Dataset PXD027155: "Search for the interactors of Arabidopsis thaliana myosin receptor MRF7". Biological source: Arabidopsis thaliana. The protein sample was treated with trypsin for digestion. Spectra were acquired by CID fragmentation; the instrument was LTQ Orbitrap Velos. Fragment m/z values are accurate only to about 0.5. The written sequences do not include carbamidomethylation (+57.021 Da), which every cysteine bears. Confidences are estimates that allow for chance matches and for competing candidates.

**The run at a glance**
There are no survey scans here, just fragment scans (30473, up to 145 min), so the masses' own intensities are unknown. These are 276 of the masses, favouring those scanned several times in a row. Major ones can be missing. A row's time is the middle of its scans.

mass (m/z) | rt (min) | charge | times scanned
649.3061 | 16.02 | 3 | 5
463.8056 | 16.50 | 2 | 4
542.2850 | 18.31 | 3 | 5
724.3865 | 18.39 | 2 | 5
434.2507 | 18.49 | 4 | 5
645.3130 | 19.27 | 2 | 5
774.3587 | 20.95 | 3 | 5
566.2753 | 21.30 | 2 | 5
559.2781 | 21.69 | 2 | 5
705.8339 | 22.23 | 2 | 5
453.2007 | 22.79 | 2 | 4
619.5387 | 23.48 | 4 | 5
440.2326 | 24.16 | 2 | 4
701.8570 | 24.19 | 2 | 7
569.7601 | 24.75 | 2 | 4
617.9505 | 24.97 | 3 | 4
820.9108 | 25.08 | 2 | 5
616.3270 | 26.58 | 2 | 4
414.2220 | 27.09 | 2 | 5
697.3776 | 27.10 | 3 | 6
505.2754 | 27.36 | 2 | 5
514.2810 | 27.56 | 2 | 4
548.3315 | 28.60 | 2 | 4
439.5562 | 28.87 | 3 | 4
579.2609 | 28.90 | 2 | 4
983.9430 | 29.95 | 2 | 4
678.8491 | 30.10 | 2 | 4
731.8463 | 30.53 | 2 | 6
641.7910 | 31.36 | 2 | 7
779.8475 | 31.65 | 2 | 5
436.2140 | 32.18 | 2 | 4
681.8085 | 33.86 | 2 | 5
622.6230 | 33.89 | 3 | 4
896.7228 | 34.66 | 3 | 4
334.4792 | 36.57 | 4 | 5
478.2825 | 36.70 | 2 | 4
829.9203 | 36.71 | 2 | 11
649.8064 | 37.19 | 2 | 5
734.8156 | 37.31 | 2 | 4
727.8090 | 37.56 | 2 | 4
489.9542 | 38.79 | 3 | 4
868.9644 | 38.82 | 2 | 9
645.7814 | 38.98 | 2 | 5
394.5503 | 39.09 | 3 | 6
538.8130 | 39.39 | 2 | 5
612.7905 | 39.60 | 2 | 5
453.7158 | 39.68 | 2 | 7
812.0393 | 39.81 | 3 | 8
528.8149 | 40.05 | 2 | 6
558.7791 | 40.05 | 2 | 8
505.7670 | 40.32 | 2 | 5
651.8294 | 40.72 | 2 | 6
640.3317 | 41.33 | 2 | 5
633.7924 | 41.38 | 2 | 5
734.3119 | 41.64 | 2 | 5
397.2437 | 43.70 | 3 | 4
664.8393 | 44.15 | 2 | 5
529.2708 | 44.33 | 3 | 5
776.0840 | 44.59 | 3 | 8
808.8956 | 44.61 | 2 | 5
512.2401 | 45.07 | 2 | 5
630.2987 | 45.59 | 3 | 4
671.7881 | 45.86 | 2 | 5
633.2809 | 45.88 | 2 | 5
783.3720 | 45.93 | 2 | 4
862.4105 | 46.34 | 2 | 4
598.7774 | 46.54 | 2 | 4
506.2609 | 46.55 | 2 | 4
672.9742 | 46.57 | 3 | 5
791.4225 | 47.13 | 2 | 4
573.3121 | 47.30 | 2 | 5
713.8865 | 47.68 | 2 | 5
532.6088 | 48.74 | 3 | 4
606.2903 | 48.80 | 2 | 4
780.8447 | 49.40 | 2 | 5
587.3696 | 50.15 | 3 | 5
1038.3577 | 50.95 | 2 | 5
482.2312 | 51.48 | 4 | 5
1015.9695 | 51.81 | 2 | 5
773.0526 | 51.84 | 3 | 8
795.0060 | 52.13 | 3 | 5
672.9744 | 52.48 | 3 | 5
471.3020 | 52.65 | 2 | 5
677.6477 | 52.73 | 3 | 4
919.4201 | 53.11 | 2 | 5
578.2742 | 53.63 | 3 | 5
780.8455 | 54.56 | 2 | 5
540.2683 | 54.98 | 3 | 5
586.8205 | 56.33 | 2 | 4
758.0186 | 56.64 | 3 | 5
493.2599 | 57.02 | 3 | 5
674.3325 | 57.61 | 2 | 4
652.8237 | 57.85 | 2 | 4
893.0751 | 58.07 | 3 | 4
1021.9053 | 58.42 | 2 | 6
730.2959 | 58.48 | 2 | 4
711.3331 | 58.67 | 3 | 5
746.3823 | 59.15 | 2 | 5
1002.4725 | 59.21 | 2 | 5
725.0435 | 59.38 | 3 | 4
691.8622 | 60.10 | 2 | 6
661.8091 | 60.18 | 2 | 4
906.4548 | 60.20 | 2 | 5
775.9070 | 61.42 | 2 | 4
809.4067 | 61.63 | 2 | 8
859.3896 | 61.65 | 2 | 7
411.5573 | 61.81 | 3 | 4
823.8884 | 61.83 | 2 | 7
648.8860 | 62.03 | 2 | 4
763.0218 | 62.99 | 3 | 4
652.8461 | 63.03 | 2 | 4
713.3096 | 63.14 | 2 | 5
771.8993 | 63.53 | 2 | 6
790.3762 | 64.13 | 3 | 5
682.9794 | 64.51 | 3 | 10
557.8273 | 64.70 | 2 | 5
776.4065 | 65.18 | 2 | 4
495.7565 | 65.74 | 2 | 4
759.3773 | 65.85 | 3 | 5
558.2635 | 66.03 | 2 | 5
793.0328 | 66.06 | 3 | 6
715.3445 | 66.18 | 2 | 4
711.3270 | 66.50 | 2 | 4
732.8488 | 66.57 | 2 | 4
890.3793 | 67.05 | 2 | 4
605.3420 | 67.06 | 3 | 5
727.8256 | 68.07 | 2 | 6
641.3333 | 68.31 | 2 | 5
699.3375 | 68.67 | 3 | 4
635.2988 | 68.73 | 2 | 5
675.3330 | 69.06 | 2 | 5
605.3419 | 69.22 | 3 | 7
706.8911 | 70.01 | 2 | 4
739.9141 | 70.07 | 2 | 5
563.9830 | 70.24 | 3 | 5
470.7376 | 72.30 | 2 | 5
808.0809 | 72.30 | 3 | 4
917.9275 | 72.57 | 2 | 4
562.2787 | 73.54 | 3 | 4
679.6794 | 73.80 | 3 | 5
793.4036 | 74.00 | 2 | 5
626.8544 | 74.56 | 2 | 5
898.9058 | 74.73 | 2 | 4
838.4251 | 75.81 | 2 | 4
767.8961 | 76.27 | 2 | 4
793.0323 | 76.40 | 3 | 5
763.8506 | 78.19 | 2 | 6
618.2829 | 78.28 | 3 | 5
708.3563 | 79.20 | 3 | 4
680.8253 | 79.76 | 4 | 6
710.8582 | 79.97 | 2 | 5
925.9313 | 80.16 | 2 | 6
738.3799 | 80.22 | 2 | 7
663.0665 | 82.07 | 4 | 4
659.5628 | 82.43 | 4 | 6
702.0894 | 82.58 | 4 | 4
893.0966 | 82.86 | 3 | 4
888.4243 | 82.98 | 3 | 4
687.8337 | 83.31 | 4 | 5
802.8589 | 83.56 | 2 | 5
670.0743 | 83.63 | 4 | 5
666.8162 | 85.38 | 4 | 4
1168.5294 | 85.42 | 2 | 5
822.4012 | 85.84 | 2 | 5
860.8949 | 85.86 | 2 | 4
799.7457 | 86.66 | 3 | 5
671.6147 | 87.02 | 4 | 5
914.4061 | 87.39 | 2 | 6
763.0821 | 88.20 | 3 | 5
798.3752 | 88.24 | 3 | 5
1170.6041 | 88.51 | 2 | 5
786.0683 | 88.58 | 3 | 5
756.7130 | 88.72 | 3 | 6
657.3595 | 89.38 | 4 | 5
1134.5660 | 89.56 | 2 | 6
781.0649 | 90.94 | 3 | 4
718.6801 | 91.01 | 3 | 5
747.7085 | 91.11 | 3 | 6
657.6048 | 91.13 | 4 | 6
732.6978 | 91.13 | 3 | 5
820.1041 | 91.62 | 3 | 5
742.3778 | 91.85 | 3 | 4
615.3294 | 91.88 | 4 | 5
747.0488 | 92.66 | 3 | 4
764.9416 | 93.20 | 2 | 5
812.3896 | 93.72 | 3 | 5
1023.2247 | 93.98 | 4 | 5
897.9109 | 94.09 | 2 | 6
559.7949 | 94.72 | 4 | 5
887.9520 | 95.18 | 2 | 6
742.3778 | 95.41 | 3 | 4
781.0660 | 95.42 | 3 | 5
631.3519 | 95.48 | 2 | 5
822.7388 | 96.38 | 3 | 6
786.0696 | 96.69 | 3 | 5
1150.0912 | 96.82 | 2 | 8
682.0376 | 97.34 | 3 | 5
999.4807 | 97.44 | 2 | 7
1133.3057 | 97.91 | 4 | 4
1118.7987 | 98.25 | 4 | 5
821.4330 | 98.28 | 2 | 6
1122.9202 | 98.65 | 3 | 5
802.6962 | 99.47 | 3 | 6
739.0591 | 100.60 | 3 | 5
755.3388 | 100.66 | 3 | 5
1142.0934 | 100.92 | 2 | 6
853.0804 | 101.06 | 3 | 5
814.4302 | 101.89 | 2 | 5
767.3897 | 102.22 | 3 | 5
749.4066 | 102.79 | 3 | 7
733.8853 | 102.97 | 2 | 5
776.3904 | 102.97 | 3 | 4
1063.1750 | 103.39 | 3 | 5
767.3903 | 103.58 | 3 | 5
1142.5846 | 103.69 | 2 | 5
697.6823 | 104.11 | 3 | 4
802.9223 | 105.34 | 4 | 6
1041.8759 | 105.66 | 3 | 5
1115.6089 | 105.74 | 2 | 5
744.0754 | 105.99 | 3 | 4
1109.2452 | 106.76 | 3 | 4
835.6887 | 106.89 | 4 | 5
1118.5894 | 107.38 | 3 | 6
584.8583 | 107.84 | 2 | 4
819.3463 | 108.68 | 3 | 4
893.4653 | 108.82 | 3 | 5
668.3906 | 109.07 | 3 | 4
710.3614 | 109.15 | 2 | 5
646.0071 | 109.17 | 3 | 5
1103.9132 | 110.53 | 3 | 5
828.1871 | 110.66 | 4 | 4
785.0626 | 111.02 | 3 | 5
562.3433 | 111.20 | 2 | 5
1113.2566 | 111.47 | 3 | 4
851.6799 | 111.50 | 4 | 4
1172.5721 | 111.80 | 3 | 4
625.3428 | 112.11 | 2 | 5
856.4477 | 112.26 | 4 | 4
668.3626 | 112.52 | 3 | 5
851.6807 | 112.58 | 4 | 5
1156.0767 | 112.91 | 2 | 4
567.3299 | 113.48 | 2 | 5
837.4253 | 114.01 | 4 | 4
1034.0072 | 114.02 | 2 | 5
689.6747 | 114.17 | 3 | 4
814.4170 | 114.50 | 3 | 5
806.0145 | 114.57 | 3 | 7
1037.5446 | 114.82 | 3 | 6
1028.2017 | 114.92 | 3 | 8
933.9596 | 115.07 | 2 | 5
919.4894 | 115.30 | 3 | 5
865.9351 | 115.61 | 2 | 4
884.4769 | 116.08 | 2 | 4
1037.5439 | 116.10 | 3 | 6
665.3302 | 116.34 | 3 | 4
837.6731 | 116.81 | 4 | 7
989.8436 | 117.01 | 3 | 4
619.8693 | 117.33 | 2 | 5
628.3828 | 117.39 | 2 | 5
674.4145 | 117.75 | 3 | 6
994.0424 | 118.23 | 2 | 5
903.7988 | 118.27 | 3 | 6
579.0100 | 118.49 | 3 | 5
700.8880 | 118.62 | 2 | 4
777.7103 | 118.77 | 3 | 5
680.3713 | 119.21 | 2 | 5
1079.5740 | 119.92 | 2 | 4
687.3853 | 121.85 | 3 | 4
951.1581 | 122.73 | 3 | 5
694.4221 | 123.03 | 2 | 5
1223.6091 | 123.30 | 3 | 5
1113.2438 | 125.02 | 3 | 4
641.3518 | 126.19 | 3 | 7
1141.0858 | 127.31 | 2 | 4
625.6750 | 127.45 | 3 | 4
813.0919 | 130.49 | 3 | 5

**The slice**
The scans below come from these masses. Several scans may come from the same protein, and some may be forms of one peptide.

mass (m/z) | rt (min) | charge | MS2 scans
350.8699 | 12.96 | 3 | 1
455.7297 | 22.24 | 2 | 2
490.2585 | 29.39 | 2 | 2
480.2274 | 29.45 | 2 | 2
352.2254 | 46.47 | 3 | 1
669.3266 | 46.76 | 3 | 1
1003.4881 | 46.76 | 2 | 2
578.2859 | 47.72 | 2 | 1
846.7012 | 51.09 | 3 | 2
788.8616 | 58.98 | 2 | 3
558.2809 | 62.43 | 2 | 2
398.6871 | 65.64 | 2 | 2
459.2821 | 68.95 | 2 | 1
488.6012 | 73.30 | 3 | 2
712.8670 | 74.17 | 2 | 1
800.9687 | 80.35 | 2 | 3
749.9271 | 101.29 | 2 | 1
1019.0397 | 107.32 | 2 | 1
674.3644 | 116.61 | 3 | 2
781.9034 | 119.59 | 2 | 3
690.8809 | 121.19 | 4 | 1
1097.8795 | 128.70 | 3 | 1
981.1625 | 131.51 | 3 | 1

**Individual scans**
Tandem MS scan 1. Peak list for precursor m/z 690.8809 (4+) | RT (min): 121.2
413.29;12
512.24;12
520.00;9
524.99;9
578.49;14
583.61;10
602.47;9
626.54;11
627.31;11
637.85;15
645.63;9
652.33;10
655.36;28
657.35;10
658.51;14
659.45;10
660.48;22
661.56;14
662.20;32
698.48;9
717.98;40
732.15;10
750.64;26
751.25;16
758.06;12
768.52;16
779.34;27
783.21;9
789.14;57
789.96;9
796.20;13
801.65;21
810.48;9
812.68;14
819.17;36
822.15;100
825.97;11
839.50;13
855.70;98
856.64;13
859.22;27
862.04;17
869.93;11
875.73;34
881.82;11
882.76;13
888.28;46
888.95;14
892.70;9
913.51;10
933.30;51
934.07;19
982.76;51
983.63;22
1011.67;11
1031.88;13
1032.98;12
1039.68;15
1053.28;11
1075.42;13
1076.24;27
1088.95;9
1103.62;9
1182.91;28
Best hit: VPTVDVSVVDLTVRLEKAATYDEIK
Reliability: very strong
Source protein: Glyceraldehyde-3-phosphate dehydrogenase GAPC1, cytosolic (GAPC1, P25858) (or a close relative)
Assignments:
822.15 y22+++
855.70 y23+++
982.76 y17++
933.30 y16++
888.28 y24+++
819.17 y14++
875.73 y15++
1182.91 y21++
779.34 b8-H2O
862.04 b16++
768.52 y6 or y13++
839.50 y7
512.24 b5
1011.67 b10
520.00 y9++
698.48 b7

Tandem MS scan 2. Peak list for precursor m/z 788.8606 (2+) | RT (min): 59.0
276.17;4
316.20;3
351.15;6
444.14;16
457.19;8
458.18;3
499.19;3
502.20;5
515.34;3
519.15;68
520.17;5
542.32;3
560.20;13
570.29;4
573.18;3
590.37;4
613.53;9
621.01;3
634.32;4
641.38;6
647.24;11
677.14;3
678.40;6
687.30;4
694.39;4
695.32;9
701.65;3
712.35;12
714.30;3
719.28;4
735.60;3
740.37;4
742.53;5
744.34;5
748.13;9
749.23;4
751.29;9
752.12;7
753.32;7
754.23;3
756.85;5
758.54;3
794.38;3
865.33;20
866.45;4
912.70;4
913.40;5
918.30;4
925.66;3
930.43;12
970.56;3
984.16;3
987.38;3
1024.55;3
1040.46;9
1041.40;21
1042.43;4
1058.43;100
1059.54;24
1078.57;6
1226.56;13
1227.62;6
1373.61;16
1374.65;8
Best hit: QQNQGGVAM(+15.99)GAPAFQG
Reliability: very strong
Source protein: Protein PLANT CADMIUM RESISTANCE 1 (PCR1, Q9LQU2) (or a close relative)
Assignments:
1058.43 b11
519.15 y5
1059.54 b11 M+1
1041.40 b11-NH3
865.33 y9
1373.61 b14
1226.56 b13
930.43 b9
712.35 b7
647.24 y7
695.32 b7-NH3
1040.46 b11-H2O
1374.65 b14 M+1
1078.57 y12
1227.62 b13 M+1
351.15 y3
520.17 y5 M+1
913.40 b9-NH3
502.20 y5-NH3
866.45 y9 M+1
694.39 b7-H2O
590.37 y6
1042.43 b11-NH3 M+1
573.18 y6-NH3
987.38 b10
794.38 y8
499.19 b4

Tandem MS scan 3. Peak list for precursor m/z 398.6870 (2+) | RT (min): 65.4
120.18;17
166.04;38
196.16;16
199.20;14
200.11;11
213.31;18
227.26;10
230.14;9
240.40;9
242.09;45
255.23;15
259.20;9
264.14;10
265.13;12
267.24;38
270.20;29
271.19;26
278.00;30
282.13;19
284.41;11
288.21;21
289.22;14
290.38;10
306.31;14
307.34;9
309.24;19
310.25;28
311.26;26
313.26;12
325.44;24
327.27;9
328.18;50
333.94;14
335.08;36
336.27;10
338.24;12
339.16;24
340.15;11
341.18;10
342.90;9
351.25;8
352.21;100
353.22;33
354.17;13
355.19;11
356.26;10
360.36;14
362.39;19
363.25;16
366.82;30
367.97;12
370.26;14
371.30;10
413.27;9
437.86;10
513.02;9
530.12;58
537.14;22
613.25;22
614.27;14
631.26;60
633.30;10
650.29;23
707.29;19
Best hit: no reliable match

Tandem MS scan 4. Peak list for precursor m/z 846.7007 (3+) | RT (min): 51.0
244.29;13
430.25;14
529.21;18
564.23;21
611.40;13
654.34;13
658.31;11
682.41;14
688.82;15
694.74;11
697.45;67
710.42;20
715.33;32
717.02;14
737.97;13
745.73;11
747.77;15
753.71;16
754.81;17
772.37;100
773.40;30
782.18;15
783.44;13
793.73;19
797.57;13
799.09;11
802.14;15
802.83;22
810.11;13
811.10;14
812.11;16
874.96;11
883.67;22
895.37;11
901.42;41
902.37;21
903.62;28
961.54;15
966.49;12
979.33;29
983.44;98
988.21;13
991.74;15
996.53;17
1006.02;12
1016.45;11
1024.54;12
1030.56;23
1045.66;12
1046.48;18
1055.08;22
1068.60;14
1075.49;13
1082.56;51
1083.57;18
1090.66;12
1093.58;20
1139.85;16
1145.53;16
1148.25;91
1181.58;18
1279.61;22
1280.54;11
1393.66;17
Best hit: EHALLGDNENGENDEEGGEVADPK
Reliability: very strong
Source protein: Sodium/calcium exchanger NCL (NCL, Q8L636)
Assignments:
772.37 y8
1148.25 b22++
697.45 b13++
901.42 y9
715.33 y7
773.40 y8 M+1
1030.56 y10
1279.61 b12
1055.08 b20++
564.23 b5
902.37 y9 M+1
1093.58 b10
529.21 y5
996.53 b19-H2O++
1393.66 b13
754.81 b14++
1145.53 y11
430.25 y4
988.21 y19++
1075.49 b10-H2O
244.29 y2
1090.66 b21++
874.96 b16-H2O++
694.74 y13++
1280.54 b12 M+1
658.31 y6

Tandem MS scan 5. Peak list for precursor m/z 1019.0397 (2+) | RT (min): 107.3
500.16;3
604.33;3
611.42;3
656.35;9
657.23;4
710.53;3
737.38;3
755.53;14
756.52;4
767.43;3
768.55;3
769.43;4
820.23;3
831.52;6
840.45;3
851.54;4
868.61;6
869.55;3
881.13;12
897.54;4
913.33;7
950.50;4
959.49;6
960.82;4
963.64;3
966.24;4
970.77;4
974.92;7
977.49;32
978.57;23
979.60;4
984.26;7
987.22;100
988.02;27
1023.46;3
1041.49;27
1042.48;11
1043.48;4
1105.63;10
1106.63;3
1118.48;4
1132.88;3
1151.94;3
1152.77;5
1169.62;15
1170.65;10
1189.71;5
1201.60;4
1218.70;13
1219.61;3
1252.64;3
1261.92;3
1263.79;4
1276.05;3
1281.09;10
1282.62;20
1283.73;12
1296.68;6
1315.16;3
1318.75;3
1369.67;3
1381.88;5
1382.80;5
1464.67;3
Best hit: LVWEQVLKPLYGM(+15.99)TTDK
Reliability: very strong
Source protein: Glutathione S-transferase F6 (GSTF6, P42760) (or a close relative)
Assignments:
1041.49 y9
1282.62 y11
1169.62 y10
755.53 b6
1283.73 y11 M+1
1042.48 y9 M+1
1170.65 y10 M+1
656.35 b5
831.52 y7
868.61 b7
1382.80 y12 M+1
1189.71 b10-NH3
1381.88 y12
756.52 b6 M+1
851.54 b7-NH3
657.23 b5 M+1
611.42 y5
869.55 b7 M+1
1023.46 y9-H2O
737.38 b6-H2O
1369.67 b11
840.45 a7

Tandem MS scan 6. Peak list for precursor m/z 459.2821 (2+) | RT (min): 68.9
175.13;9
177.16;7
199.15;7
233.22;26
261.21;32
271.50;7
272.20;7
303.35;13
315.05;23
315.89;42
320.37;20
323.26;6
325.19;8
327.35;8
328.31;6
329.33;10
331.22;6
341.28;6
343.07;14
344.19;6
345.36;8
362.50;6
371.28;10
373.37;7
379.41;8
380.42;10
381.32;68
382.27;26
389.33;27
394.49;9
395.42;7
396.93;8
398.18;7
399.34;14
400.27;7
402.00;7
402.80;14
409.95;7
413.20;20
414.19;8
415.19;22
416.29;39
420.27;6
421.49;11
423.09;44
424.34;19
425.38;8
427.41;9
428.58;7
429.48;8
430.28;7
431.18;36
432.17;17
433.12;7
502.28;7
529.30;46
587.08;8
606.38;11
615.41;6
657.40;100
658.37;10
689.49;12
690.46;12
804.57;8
Best hit: IFQIIQR
Reliability: very strong
Source protein: Isoleucine--tRNA ligase, chloroplastic/mitochondrial (OVA2, Q8RXK8)
Assignments:
657.40 y5
529.30 y4
416.29 y3
261.21 b2
389.33 b3
233.22 a2
402.80 y6++
399.34 y3-NH3
303.35 y2
371.28 b3-H2O
329.33 y5++
658.37 y5 M+1
175.13 y1
804.57 y6
502.28 b4
615.41 b5

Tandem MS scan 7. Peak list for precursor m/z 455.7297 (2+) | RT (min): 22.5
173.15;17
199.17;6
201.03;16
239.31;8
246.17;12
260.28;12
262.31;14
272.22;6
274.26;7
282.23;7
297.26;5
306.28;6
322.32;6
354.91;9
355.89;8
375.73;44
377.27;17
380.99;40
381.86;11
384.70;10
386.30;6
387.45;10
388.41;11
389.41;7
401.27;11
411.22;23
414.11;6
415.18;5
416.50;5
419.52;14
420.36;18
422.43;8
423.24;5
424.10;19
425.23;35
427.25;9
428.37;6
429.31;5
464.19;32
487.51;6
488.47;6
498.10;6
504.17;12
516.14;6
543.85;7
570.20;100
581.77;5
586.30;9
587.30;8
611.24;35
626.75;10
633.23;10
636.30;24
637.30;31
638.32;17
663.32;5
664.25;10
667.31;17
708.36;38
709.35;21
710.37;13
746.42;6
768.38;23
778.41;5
Best hit: AATYDEIK
Reliability: strong
Source protein: Glyceraldehyde-3-phosphate dehydrogenase GAPC1, cytosolic (GAPC1, P25858) (or a close relative)
Assignments:
768.38 y6
420.36 y7++
667.31 y5
260.28 y2
504.17 y4 or b5-H2O
384.70 y6++
633.23 b6-H2O
746.42 b7-H2O

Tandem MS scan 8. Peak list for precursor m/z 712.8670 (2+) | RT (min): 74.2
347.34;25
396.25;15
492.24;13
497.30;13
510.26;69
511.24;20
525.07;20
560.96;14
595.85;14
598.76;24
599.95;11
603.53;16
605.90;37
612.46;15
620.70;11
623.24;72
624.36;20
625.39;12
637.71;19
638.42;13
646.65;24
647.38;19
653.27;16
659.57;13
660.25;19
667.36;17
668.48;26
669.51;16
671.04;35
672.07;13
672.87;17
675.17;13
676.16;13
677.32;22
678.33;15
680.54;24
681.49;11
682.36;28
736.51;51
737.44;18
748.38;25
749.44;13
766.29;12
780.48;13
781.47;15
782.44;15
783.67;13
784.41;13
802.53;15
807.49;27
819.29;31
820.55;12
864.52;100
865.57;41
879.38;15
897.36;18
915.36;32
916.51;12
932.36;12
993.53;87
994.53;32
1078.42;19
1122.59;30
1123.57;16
Best hit: GGSTEEGALLYTVK
Reliability: very strong
Source protein: Protein LURP1 (LURP1, Q9ZQR8)
Assignments:
864.52 y8
993.53 y9
623.24 y5
510.26 y4
736.51 y6
865.57 y8 M+1
994.53 y9 M+1
915.36 b10
1122.59 y10
807.49 y7
347.34 y3
624.36 y5 M+1
511.24 y4 M+1
1078.42 b11
897.36 b10-H2O
737.44 y6 M+1
1123.57 y10 M+1
612.46 y11++
497.30 y9++
784.41 b9-H2O
492.24 y4-H2O
916.51 b10 M+1

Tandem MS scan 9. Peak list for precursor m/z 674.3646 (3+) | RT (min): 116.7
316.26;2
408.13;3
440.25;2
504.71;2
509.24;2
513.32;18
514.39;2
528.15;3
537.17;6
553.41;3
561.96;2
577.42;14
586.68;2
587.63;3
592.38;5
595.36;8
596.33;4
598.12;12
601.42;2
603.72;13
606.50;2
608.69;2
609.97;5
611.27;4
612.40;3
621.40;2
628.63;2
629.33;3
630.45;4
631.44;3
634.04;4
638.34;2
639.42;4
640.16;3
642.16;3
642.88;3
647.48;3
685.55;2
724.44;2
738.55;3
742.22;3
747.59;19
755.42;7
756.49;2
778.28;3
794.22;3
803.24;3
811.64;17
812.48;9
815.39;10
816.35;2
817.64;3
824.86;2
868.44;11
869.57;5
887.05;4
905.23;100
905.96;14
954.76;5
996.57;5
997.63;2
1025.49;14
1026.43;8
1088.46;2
Against scan 5, this peptide measures about 15.99 Da lighter. Shared peaks include that scan's b6 and b7. Shifted by that mass: scan 5's y5 to 595.36, y7 to 815.39, y9 to 1025.49.
Best hit: LVWEQVLKPLYGMTTDK
Reliability: very strong
Source protein: Glutathione S-transferase F6 (GSTF6, P42760) (or a close relative)
Assignments:
905.23 y15++
747.59 y13++
513.32 y9++
577.42 y10++
1025.49 y9
603.72 y15+++ or b10++
868.44 b7
815.39 y7
595.36 y5
1026.43 y9 M+1
755.42 b6
996.57 b8
869.57 b7 M+1
634.04 y11++
596.33 y5 M+1
997.63 b8 M+1
756.49 b6 M+1
638.34 b5-H2O
816.35 y7 M+1

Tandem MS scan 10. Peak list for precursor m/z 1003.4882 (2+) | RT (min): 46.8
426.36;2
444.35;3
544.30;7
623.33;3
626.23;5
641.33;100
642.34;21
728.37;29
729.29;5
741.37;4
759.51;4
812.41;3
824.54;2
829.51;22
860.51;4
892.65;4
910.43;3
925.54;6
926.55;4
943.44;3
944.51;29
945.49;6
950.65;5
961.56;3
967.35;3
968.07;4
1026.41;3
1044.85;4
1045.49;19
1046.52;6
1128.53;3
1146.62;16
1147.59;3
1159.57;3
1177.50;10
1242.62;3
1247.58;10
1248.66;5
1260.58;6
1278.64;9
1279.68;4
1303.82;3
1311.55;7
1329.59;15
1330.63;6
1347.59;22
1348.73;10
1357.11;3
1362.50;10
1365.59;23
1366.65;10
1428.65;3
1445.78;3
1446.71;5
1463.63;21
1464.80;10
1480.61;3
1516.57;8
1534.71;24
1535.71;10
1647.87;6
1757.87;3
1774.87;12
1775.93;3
Best hit: VSTAIATDTTTDTSPPSQGR
Reliability: very strong
Source protein: Glucan endo-1,3-beta-glucosidase, acidic isoform (BG2, P33157)
Assignments:
641.33 y6
728.37 y7
944.51 y9
1534.71 y15
1365.59 b14
1347.59 b14-H2O
829.51 y8
642.34 y6 M+1
1463.63 y14
1045.49 y10
1146.62 y11
1774.87 b18
1362.50 y13
1535.71 y15 M+1
1348.73 b14-H2O M+1
1464.80 y14 M+1
1366.65 b14 M+1
1177.50 b12
1247.58 y12
1278.64 b13
544.30 y5
1046.52 y10 M+1
1647.87 y16
1260.58 b13-H2O
945.49 y9 M+1
626.23 b7-H2O
1446.71 y14-NH3
729.29 y7 M+1
1248.66 y12 M+1
741.37 b8-H2O
1279.68 b13 M+1
860.51 b9
759.51 b8
943.44 b10-H2O
1775.93 b18 M+1
623.33 y6-H2O
1159.57 b12-H2O
1147.59 y11 M+1
444.35 a5
1757.87 b18-NH3
910.43 y18++
961.56 b10
1128.53 y11-H2O
812.41 y8-NH3
824.54 y16++

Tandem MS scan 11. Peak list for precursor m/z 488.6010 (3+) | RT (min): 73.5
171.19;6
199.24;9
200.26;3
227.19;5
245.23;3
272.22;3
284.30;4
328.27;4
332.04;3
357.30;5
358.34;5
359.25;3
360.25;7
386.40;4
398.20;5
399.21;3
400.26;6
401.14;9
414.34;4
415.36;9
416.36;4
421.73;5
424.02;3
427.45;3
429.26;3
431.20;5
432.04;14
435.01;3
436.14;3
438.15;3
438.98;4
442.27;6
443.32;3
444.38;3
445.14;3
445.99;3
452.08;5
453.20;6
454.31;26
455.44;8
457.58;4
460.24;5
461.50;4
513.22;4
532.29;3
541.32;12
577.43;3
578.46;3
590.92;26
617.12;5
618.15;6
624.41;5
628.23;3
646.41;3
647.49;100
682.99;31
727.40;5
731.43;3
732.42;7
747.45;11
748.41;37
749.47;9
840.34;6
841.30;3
Best hit: VALVDPYHDPPLK
Reliability: strong
Source protein: Long-chain-fatty-acid--[acyl-carrier-protein] ligase AEE15, chloroplastic (AAE15, Q8W471)
Assignments:
647.49 y11++
682.99 y12++
454.31 y4
590.92 y10++
432.04 y11+++
541.32 y9++
455.44 y4 M+1
171.19 b2
357.30 y3
284.30 b3

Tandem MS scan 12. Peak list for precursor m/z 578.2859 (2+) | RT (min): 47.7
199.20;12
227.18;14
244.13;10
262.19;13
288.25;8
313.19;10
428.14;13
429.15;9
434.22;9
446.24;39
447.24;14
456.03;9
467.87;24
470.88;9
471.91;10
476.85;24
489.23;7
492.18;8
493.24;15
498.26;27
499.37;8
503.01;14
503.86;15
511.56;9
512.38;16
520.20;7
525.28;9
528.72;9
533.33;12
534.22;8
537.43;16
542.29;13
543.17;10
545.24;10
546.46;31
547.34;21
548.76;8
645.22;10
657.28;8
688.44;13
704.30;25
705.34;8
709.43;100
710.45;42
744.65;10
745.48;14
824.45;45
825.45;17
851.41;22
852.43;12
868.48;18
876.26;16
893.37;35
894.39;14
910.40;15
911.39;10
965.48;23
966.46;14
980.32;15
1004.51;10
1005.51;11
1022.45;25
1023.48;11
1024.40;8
Best hit: SSSSPTSAYLR
Reliability: strong
Source protein: Uncharacterized protein (AN1_LOCUS4011, A0A654EIH7)
Assignments:
710.45 y6
446.24 b5
868.48 b9
447.24 b5 M+1
262.19 b3
244.13 b3-H2O
288.25 y2

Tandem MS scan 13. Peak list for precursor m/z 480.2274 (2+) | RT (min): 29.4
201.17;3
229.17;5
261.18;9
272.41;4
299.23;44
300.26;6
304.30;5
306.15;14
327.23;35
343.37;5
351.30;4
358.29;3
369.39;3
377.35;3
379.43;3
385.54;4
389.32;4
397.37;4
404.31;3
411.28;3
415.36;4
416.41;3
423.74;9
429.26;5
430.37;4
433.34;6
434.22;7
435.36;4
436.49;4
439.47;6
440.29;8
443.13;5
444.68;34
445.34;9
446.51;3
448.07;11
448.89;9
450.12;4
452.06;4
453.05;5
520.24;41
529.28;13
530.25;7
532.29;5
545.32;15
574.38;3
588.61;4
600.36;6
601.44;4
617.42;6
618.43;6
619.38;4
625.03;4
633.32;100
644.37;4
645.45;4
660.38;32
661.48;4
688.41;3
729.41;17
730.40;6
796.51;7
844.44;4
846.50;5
Best hit: YYISEER
Reliability: very strong
Source protein: Protein STRICTOSIDINE SYNTHASE-LIKE 4 (SSL4, Q9SD07) (or a close relative)
Assignments:
633.32 y5
299.23 a2
520.24 y4
327.23 b2
440.29 b3
796.51 y6
433.34 y3
304.30 y2
415.36 y3-H2O

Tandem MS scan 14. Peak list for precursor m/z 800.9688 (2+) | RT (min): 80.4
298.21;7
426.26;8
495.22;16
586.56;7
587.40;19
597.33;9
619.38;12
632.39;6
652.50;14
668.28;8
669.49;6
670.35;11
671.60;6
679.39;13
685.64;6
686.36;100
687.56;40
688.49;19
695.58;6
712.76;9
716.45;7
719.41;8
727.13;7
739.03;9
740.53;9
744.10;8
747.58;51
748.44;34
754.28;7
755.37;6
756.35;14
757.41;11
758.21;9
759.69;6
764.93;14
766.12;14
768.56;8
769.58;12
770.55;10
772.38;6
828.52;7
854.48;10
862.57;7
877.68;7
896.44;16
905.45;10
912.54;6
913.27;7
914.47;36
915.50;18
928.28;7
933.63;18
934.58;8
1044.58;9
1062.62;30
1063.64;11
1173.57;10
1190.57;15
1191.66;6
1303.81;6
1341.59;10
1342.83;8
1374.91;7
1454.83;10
Best hit: LLALQEADKPYVIK
Reliability: very strong
Source protein: Carotenoid 9,10(9',10')-cleavage dioxygenase 1 (CCD1, O65572)
Assignments:
747.58 y6
1062.62 y9
933.63 y8
1190.57 y10
652.50 y11++
619.38 y5
1063.64 y9 M+1
1173.57 y10-NH3
854.48 b8
1341.59 b12
1454.83 b13
1044.58 y9-H2O
668.28 b6
934.58 y8 M+1
1374.91 y12
862.57 y7
298.21 b3
671.60 b12++
1191.66 y10 M+1
1303.81 y11

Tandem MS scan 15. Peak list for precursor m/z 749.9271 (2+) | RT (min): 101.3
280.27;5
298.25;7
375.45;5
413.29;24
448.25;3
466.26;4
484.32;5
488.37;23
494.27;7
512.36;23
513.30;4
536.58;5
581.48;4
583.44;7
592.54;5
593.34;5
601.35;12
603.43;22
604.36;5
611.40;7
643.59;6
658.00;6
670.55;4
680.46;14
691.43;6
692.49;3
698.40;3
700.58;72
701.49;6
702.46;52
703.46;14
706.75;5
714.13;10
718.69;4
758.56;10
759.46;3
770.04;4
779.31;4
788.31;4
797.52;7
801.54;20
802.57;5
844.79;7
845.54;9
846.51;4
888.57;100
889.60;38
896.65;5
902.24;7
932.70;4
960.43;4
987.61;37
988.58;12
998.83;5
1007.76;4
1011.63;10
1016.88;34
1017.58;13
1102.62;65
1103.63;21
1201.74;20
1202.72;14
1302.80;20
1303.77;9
Against scan 1, this peptide measures about 1261.65 Da lighter. Shared peaks include scan 1's b5, b7 and b10.
Best hit: VPTVDVSVVDLTVR
Reliability: very strong
Source protein: Glyceraldehyde-3-phosphate dehydrogenase GAPC1, cytosolic (GAPC1, P25858) (or a close relative)
Assignments:
888.57 y8
700.58 y13++
1102.62 y10
702.46 y6
889.60 y8 M+1
987.61 y9
488.37 y4
512.36 b5
603.43 y5
1103.63 y10 M+1
1201.74 y11
801.54 y7
1302.80 y12
1202.72 y11 M+1
703.46 y6 M+1
680.46 b7-H2O
988.58 y9 M+1
601.35 y11++
1011.63 b10
1303.77 y12 M+1
494.27 b5-H2O
611.40 b6
583.44 a6
797.52 b8
298.25 b3
593.34 b6-H2O
802.57 y7 M+1
896.65 b9
484.32 a5
280.27 b3-H2O
604.36 y5 M+1
513.30 b5 M+1
698.40 b7

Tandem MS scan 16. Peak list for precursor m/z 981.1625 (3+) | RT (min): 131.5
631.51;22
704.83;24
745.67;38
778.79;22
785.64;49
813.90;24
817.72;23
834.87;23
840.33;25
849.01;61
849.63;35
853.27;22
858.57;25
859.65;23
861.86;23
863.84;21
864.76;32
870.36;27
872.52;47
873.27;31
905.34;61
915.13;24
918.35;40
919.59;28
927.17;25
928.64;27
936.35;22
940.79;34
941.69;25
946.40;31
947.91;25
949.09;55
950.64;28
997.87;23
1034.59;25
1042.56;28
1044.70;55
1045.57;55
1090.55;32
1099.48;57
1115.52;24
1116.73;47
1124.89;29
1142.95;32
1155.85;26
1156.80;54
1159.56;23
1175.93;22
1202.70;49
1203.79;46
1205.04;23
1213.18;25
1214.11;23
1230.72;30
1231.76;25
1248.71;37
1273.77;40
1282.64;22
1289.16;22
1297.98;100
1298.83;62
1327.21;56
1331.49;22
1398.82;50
Best hit: VM(+15.99)QQIDEDHTLTQLASAWLNLAVGGSK
Reliability: strong
Source protein: Coatomer subunit epsilon-1 (At1g30630, Q9SA78) (or a close relative)
Assignments:
1297.98 b23++
1099.48 b19++
1044.70 y10
1202.70 y12
1203.79 y12 M+1
1273.77 y13
745.67 y8
1042.56 b18++
870.36 b15++
858.57 y9
1115.52 y11
834.87 b14++
778.79 b13++
631.51 y7

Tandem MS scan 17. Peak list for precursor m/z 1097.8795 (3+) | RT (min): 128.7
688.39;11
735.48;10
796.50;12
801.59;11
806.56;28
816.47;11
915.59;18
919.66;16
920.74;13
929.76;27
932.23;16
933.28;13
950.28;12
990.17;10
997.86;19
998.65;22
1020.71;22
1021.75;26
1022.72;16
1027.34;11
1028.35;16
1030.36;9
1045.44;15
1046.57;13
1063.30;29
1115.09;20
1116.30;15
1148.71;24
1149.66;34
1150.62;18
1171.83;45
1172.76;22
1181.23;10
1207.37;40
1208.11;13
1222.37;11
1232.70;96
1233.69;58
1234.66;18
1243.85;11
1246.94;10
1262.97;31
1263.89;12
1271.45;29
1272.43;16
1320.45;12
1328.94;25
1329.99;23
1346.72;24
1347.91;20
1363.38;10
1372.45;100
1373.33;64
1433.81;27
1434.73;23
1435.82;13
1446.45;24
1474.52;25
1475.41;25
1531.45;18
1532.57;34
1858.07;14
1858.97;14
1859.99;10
Best hit: TENGFSDQAISFHPLDVSNPDTIASLAAFVK
Reliability: very strong
Source protein: T1N6.22 protein (T1N6.22, Q9LQ75)
Assignments:
1372.45 y26++
1232.70 y12
1233.69 y12 M+1
1171.83 y22++
1207.37 y23++
1532.57 y15
1271.45 y24++
806.56 y8
1433.81 y14
929.76 y18++
1328.94 y25++
1474.52 y28++
1346.72 y13
1020.71 y10
1115.09 y21++
1347.91 y13 M+1
1531.45 y29++
919.66 y9
1045.44 b10-H2O
1858.07 y18
1046.57 b10-H2O M+1
950.28 b9
1243.85 b23++
735.48 y7
1030.36 b19++

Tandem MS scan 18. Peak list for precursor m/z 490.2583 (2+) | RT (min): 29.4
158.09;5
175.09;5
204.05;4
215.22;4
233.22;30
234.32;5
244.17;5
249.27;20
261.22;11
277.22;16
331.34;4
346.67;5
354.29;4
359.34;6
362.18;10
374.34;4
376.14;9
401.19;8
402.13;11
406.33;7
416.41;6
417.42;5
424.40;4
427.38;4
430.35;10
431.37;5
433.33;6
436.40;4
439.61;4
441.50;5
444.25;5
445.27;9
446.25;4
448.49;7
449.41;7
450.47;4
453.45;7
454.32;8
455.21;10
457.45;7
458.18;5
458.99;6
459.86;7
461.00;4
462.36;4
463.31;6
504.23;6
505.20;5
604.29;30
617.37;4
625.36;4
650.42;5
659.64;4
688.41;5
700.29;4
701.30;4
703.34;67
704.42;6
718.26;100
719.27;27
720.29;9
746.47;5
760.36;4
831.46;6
Best hit: YLVVENDK
Reliability: very strong
Source protein: Cytochrome b6-f complex iron-sulfur subunit, chloroplastic (petC, Q9ZR03)
Assignments:
718.26 b6
703.34 y6
604.29 y5 or b5
719.27 b6 M+1
277.22 b2
376.14 y3 or b3
704.42 y6 M+1
701.30 b6-NH3
700.29 b6-H2O

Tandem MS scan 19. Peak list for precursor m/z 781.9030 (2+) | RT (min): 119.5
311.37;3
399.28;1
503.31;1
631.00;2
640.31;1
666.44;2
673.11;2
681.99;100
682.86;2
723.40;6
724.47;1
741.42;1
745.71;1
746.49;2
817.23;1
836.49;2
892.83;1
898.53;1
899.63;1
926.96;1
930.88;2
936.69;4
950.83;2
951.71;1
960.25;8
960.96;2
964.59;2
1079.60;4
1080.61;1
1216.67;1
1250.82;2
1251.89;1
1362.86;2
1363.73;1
Best hit: SLPWDQIGYWAVK
Reliability: very strong
Source protein: Cytochrome b6 (petB, P56773)
Assignments:
681.99 y11++
723.40 y6
1079.60 y9
673.11 y11-H2O++
836.49 y7
666.44 y5
503.31 y4
724.47 y6 M+1
1080.61 y9 M+1

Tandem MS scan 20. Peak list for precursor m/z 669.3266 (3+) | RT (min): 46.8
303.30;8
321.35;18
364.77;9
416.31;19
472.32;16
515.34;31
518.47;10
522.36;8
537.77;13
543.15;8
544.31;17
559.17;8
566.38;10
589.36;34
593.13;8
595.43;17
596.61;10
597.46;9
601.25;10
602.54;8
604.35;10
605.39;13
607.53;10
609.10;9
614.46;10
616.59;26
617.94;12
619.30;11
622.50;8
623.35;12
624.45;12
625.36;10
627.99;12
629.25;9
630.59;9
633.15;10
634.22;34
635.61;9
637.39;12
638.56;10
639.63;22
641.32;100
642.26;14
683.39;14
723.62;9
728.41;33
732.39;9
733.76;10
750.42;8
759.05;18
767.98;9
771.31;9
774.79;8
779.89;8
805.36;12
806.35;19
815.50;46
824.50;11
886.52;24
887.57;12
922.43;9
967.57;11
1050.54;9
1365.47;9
Same neutral mass as scan 10, at another charge and at about the same time. Recurring here: scan 10's y5, y6 and y7.
Best hit: VSTAIATDTTTDTSPPSQGR
Reliability: strong
Source protein: Glucan endo-1,3-beta-glucosidase, acidic isoform (BG2, P33157)
Assignments:
641.32 y6
589.36 b12++
728.41 y7
515.34 a6
759.05 y15-H2O++
321.35 y6++
544.31 y5
472.32 b5
683.39 b14++
642.26 y6 M+1
624.45 y12++
623.35 y6-H2O
364.77 y7++
767.98 y15++
543.15 b6

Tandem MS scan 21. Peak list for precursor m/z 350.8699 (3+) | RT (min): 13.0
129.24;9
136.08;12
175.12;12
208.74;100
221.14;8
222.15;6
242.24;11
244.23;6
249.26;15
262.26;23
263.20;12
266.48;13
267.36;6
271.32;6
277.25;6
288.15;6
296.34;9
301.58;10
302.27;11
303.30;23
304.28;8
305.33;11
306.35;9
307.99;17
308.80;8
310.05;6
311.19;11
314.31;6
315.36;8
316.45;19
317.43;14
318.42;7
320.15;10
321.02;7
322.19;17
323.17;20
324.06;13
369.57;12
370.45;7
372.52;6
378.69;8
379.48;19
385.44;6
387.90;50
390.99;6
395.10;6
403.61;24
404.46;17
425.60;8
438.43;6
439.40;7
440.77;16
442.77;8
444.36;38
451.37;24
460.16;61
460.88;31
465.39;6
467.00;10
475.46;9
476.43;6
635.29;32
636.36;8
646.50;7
Best hit: YLKDDLKR
Reliability: very strong
Source protein: Long-chain-fatty-acid--[acyl-carrier-protein] ligase AEE15, chloroplastic (AAE15, Q8W471)
Assignments:
208.74 y3++
387.90 y6++
444.36 y7++
635.29 b5
303.30 y2
249.26 a2
266.48 y4++
136.08 imm(Y)
175.12 y1
636.36 b5 M+1
646.50 y5
277.25 b2

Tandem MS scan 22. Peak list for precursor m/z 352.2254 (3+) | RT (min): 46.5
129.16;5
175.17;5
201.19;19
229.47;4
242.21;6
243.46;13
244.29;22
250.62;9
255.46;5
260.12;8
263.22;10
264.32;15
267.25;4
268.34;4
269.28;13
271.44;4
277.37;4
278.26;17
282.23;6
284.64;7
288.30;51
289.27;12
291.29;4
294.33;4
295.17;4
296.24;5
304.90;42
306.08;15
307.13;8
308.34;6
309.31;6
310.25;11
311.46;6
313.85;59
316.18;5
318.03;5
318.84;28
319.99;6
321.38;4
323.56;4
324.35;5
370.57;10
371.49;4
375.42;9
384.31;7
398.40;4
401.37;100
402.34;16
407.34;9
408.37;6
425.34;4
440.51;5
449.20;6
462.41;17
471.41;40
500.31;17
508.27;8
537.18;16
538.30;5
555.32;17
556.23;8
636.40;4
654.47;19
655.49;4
Best hit: LKEPSVLLR
Reliability: strong
Assignments:
401.37 y3
288.30 y2
471.41 y8++
318.84 b6-H2O++
201.19 y3++
654.47 b6
278.26 b5++
500.31 y4
555.32 b5
462.41 y8-H2O++
402.34 y3 M+1
269.28 b5-H2O++
250.62 y4++
375.42 b7-H2O++
407.34 y7++
556.23 b5 M+1
242.21 b2
175.17 y1
294.33 y5++
655.49 b6 M+1
636.40 b6-H2O

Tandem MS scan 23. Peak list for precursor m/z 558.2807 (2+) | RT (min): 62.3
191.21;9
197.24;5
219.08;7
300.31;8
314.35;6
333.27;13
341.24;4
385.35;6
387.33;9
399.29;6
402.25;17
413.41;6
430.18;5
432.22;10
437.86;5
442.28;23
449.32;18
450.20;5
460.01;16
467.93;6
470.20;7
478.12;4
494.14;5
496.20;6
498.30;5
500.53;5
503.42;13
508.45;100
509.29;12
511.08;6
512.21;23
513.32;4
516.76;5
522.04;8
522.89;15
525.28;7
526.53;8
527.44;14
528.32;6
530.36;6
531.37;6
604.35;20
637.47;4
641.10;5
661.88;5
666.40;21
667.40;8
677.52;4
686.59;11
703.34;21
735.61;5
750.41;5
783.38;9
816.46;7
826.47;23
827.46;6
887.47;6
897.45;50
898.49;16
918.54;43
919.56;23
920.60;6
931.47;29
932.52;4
Best hit: AFACYAVSVK
Reliability: very strong
Source protein: Uncharacterized protein (AN1_LOCUS5528, A0A654EL59)
Assignments:
897.45 y8
826.47 y7
666.40 y6
449.32 y8++
898.49 y8 M+1
522.89 y9++
333.27 y3
503.42 y5
432.22 b4-H2O or y4
783.38 b7
191.21 a2
667.40 y6 M+1
219.08 b2
827.46 y7 M+1
450.20 b4

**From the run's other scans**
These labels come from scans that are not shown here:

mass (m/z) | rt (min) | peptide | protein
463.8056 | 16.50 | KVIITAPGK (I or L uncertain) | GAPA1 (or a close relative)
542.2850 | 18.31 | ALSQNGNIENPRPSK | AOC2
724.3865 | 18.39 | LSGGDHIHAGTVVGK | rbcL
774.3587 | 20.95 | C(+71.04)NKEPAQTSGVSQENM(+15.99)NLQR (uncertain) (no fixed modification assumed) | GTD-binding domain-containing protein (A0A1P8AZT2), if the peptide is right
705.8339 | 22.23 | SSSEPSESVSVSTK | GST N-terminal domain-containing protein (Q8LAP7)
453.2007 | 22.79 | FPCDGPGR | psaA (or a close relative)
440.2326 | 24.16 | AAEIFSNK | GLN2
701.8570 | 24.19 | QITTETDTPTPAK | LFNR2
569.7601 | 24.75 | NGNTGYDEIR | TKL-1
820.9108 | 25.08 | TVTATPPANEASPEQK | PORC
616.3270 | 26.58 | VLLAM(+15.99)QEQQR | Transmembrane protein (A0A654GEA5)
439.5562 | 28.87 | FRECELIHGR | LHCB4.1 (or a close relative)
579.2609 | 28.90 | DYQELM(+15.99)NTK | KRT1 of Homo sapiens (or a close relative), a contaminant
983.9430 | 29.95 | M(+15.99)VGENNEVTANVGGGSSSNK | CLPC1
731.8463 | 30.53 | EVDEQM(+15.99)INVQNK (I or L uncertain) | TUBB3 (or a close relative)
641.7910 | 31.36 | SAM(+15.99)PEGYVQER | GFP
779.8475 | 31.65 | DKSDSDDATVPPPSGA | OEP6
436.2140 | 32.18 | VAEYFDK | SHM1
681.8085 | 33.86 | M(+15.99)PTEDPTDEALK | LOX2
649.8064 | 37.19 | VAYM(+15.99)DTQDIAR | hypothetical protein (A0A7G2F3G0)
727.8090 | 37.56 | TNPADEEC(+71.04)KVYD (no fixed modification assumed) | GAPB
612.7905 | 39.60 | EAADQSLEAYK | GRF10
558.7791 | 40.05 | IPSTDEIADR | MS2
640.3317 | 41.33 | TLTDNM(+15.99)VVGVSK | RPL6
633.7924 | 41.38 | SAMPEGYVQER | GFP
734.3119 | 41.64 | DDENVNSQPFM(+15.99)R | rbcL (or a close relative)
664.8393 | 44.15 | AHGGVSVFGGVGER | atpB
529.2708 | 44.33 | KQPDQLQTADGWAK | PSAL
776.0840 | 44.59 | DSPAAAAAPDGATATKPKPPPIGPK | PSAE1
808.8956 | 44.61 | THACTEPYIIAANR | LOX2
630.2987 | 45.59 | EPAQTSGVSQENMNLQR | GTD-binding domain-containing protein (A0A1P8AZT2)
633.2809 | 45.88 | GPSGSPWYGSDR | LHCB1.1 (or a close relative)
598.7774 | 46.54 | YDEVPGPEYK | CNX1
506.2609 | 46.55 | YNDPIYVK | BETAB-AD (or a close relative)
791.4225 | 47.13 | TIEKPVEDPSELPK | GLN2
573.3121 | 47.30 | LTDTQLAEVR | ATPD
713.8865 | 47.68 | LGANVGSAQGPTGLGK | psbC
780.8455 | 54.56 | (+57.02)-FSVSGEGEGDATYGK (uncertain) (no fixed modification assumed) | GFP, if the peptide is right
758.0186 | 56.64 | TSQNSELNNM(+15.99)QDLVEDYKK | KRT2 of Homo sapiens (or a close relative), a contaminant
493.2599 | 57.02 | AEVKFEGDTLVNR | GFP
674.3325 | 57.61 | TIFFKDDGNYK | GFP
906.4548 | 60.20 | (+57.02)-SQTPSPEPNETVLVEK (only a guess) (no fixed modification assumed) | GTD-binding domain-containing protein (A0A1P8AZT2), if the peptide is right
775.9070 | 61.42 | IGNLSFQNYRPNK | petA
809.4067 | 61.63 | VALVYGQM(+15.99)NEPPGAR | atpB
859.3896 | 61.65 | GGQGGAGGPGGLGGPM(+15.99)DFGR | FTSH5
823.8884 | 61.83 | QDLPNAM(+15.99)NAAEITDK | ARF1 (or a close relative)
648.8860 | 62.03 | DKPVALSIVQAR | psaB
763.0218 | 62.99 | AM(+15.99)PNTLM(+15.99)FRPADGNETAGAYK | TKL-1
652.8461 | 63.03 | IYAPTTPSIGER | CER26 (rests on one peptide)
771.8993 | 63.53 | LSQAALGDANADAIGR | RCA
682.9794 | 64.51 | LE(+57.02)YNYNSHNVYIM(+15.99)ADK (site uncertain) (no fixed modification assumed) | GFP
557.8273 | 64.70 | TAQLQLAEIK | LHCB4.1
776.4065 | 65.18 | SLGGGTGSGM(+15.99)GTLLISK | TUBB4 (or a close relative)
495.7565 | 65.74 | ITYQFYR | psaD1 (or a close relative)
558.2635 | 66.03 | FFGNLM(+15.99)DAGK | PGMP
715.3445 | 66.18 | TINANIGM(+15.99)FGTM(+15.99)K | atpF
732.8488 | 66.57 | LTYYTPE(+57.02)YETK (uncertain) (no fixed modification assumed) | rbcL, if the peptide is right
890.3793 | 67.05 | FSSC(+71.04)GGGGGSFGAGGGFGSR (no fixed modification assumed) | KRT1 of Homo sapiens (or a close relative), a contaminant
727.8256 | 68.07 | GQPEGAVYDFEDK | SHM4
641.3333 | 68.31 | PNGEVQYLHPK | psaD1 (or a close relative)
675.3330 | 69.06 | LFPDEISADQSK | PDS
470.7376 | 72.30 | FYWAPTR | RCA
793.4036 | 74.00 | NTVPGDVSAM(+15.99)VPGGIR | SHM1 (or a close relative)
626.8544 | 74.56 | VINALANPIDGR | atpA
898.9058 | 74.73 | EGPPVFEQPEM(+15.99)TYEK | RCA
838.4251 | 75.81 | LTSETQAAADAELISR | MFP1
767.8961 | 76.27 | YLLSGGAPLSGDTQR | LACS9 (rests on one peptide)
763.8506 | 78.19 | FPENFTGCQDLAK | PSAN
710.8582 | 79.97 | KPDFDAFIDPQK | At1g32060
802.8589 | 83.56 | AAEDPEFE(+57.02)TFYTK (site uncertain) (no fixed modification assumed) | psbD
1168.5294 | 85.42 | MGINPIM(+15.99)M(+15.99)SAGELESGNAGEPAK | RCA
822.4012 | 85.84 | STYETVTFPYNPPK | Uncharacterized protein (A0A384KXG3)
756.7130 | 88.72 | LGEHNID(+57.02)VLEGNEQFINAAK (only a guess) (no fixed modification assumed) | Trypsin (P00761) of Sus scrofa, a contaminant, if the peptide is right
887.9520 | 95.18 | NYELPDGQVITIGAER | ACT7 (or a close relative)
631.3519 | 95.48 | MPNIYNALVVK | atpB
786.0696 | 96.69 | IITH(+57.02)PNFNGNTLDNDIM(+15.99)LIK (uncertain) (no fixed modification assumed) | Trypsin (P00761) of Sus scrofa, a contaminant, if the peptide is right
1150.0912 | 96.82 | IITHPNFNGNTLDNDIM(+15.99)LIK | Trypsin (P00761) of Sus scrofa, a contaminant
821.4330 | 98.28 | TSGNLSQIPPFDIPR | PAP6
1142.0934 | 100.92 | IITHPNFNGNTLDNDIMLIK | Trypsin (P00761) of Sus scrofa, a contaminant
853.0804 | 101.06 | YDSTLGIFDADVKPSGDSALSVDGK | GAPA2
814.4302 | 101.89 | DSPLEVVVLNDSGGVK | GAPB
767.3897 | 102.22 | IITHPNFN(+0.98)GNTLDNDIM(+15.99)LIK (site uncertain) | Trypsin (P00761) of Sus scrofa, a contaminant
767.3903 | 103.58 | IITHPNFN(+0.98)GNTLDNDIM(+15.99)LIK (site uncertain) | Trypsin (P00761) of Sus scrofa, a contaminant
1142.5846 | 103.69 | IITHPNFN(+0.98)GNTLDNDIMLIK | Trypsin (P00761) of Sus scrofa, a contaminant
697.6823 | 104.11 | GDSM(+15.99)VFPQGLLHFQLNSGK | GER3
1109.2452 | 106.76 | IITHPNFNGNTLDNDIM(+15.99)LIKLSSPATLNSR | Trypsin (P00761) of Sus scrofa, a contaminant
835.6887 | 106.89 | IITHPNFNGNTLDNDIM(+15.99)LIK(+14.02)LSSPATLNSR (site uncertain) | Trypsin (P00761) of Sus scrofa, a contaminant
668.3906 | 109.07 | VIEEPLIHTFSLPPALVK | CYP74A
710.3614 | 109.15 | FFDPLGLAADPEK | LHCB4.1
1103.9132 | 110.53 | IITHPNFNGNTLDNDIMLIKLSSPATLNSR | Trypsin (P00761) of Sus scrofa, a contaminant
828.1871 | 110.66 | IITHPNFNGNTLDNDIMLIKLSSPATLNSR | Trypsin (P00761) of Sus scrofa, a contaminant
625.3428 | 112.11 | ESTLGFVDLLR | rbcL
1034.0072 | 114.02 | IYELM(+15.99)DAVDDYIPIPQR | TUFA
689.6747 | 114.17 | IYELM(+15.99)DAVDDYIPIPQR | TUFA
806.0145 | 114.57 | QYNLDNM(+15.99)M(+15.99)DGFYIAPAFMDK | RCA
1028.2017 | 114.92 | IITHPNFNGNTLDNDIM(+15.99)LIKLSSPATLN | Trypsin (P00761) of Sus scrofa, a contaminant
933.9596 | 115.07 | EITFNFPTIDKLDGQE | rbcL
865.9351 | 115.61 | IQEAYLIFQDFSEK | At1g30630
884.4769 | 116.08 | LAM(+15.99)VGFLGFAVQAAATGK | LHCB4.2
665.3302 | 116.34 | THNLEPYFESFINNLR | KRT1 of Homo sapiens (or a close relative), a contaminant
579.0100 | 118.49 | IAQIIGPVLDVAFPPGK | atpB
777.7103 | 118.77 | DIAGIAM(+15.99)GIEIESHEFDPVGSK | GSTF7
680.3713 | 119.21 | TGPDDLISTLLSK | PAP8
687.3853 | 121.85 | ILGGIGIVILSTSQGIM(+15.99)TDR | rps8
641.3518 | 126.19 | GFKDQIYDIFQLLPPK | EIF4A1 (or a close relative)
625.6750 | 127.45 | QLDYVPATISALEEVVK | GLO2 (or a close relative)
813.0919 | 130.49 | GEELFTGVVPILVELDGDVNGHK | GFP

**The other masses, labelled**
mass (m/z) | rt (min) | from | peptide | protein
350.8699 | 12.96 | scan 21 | YLKDDLKR | AAE15
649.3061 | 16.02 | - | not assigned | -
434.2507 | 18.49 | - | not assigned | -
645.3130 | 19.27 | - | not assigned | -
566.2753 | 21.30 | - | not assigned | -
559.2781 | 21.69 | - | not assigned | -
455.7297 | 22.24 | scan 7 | AATYDEIK | GAPC1 (or a close relative)
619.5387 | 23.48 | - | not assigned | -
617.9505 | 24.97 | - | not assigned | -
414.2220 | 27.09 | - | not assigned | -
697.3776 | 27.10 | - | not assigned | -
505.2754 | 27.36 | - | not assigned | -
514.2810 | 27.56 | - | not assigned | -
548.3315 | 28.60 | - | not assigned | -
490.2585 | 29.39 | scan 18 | YLVVENDK | petC
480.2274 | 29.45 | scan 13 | YYISEER | SSL4 (or a close relative)
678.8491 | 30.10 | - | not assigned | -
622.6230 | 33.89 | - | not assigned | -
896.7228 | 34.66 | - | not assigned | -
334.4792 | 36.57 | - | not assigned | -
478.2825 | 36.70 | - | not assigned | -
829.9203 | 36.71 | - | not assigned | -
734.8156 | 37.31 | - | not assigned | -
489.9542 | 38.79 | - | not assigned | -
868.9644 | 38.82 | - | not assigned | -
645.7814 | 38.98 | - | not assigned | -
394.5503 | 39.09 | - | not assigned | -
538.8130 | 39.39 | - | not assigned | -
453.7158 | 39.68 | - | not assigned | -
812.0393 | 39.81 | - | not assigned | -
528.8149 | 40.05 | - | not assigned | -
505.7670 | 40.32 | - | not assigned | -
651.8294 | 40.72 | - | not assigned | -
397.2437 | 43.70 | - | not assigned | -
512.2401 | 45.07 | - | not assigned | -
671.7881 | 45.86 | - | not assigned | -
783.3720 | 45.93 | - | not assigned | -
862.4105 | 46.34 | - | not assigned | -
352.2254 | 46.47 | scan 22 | LKEPSVLLR | -
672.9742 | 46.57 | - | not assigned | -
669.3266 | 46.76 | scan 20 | VSTAIATDTTTDTSPPSQGR | BG2
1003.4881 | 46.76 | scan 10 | VSTAIATDTTTDTSPPSQGR | BG2
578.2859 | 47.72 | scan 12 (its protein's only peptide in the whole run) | SSSSPTSAYLR | Uncharacterized protein (A0A654EIH7) (rests on one peptide)
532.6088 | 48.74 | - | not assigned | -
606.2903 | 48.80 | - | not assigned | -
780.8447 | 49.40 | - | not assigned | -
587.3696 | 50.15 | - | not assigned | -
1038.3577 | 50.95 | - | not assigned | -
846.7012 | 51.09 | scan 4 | EHALLGDNENGENDEEGGEVADPK | NCL
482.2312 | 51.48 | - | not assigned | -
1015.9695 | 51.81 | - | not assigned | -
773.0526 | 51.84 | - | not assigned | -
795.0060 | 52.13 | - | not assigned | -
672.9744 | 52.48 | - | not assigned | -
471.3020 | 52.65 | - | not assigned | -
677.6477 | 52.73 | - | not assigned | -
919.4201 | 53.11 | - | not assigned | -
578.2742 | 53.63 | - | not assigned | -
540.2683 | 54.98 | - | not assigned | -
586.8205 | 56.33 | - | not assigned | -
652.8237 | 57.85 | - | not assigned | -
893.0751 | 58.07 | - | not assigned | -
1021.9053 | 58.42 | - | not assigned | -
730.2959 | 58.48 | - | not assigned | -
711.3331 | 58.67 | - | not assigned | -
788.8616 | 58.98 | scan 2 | QQNQGGVAM(+15.99)GAPAFQG | PCR1 (or a close relative)
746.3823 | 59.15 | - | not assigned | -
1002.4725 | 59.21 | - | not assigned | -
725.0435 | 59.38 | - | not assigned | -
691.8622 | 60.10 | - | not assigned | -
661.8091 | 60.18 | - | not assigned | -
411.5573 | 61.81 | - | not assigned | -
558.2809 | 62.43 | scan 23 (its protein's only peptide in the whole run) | AFACYAVSVK | Uncharacterized protein (A0A654EL59) (rests on one peptide)
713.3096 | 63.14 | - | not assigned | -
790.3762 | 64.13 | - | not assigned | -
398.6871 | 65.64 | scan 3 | not assigned | -
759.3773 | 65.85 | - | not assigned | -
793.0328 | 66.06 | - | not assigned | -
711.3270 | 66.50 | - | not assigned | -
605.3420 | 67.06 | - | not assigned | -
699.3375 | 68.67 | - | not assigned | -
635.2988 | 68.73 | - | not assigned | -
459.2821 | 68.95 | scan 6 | IFQIIQR | OVA2
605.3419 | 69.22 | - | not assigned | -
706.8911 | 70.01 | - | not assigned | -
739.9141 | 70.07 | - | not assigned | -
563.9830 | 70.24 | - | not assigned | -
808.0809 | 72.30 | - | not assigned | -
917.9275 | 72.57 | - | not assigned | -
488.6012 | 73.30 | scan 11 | VALVDPYHDPPLK | AAE15
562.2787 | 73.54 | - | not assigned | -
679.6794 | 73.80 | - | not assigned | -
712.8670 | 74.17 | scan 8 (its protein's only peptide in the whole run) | GGSTEEGALLYTVK | LURP1 (rests on one peptide)
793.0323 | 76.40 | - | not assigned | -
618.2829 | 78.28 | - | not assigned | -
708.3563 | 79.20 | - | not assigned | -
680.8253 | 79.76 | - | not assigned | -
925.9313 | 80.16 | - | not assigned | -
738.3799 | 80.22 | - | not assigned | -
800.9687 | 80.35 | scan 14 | LLALQEADKPYVIK | CCD1
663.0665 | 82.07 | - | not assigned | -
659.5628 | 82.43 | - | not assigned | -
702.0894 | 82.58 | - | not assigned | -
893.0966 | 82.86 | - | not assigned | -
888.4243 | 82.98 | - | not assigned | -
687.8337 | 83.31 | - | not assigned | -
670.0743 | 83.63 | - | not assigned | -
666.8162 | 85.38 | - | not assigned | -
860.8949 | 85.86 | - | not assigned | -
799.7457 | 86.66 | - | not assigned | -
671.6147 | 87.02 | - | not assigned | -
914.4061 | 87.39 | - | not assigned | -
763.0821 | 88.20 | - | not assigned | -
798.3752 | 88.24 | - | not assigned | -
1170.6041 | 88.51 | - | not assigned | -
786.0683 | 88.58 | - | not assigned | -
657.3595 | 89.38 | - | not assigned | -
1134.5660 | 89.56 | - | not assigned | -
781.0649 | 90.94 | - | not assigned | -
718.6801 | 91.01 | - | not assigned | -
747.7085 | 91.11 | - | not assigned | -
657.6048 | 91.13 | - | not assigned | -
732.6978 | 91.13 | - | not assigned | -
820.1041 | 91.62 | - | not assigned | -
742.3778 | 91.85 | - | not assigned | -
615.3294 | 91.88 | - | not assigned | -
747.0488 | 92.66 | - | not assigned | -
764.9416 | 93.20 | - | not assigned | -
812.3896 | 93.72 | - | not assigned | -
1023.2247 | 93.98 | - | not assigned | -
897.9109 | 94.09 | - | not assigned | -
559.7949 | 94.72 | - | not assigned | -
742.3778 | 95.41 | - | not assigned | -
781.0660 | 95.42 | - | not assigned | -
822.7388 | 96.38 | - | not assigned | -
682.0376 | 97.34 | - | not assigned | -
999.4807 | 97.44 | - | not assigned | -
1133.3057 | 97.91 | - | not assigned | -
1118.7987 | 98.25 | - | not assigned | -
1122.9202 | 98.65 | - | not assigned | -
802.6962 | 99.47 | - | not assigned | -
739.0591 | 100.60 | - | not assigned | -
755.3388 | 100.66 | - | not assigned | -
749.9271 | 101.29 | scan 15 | VPTVDVSVVDLTVR | GAPC1 (or a close relative)
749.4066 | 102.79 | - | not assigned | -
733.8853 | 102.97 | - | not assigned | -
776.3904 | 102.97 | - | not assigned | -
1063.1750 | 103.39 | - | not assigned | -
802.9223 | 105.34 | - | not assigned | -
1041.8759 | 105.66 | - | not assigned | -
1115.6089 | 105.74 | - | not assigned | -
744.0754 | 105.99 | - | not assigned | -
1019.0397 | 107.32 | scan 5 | LVWEQVLKPLYGM(+15.99)TTDK | GSTF6 (or a close relative)
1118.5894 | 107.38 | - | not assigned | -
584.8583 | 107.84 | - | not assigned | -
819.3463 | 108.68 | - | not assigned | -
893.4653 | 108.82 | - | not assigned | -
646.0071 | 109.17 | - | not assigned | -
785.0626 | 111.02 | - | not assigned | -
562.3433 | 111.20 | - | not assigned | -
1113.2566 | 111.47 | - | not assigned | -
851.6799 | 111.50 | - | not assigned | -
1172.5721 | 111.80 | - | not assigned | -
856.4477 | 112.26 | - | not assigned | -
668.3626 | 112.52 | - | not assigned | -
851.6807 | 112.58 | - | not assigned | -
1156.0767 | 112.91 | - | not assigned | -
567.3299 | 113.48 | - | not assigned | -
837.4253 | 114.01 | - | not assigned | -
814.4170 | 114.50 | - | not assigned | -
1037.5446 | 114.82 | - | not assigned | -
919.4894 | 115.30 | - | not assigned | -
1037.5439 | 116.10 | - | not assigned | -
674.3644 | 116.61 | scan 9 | LVWEQVLKPLYGMTTDK | GSTF6 (or a close relative)
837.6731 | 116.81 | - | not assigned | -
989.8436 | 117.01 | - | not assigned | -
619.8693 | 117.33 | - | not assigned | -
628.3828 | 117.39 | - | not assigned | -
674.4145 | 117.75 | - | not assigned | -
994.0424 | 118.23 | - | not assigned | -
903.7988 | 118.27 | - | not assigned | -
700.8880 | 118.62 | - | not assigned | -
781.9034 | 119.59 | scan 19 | SLPWDQIGYWAVK | petB
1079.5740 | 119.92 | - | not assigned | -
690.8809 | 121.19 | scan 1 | VPTVDVSVVDLTVRLEKAATYDEIK | GAPC1 (or a close relative)
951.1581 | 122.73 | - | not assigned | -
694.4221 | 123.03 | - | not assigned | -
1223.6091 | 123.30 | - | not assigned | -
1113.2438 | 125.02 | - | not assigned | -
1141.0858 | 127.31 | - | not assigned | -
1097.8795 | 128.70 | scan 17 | TENGFSDQAISFHPLDVSNPDTIASLAAFVK | T1N6.22
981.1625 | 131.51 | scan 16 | VM(+15.99)QQIDEDHTLTQLASAWLNLAVGGSK | At1g30630 (or a close relative)

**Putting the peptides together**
- Scans 1, 7 and 15: 3 peptides of Glyceraldehyde-3-phosphate dehydrogenase GAPC1, cytosolic (GAPC1, P25858). These scans cover residues 239-263 of its 338 residues. Each could also come from a close relative.
- Scans 11 and 21: 2 peptides of Long-chain-fatty-acid--[acyl-carrier-protein] ligase AEE15, chloroplastic (AAE15, Q8W471). These scans cover residues 114-126 and 355-362 of its 727 residues.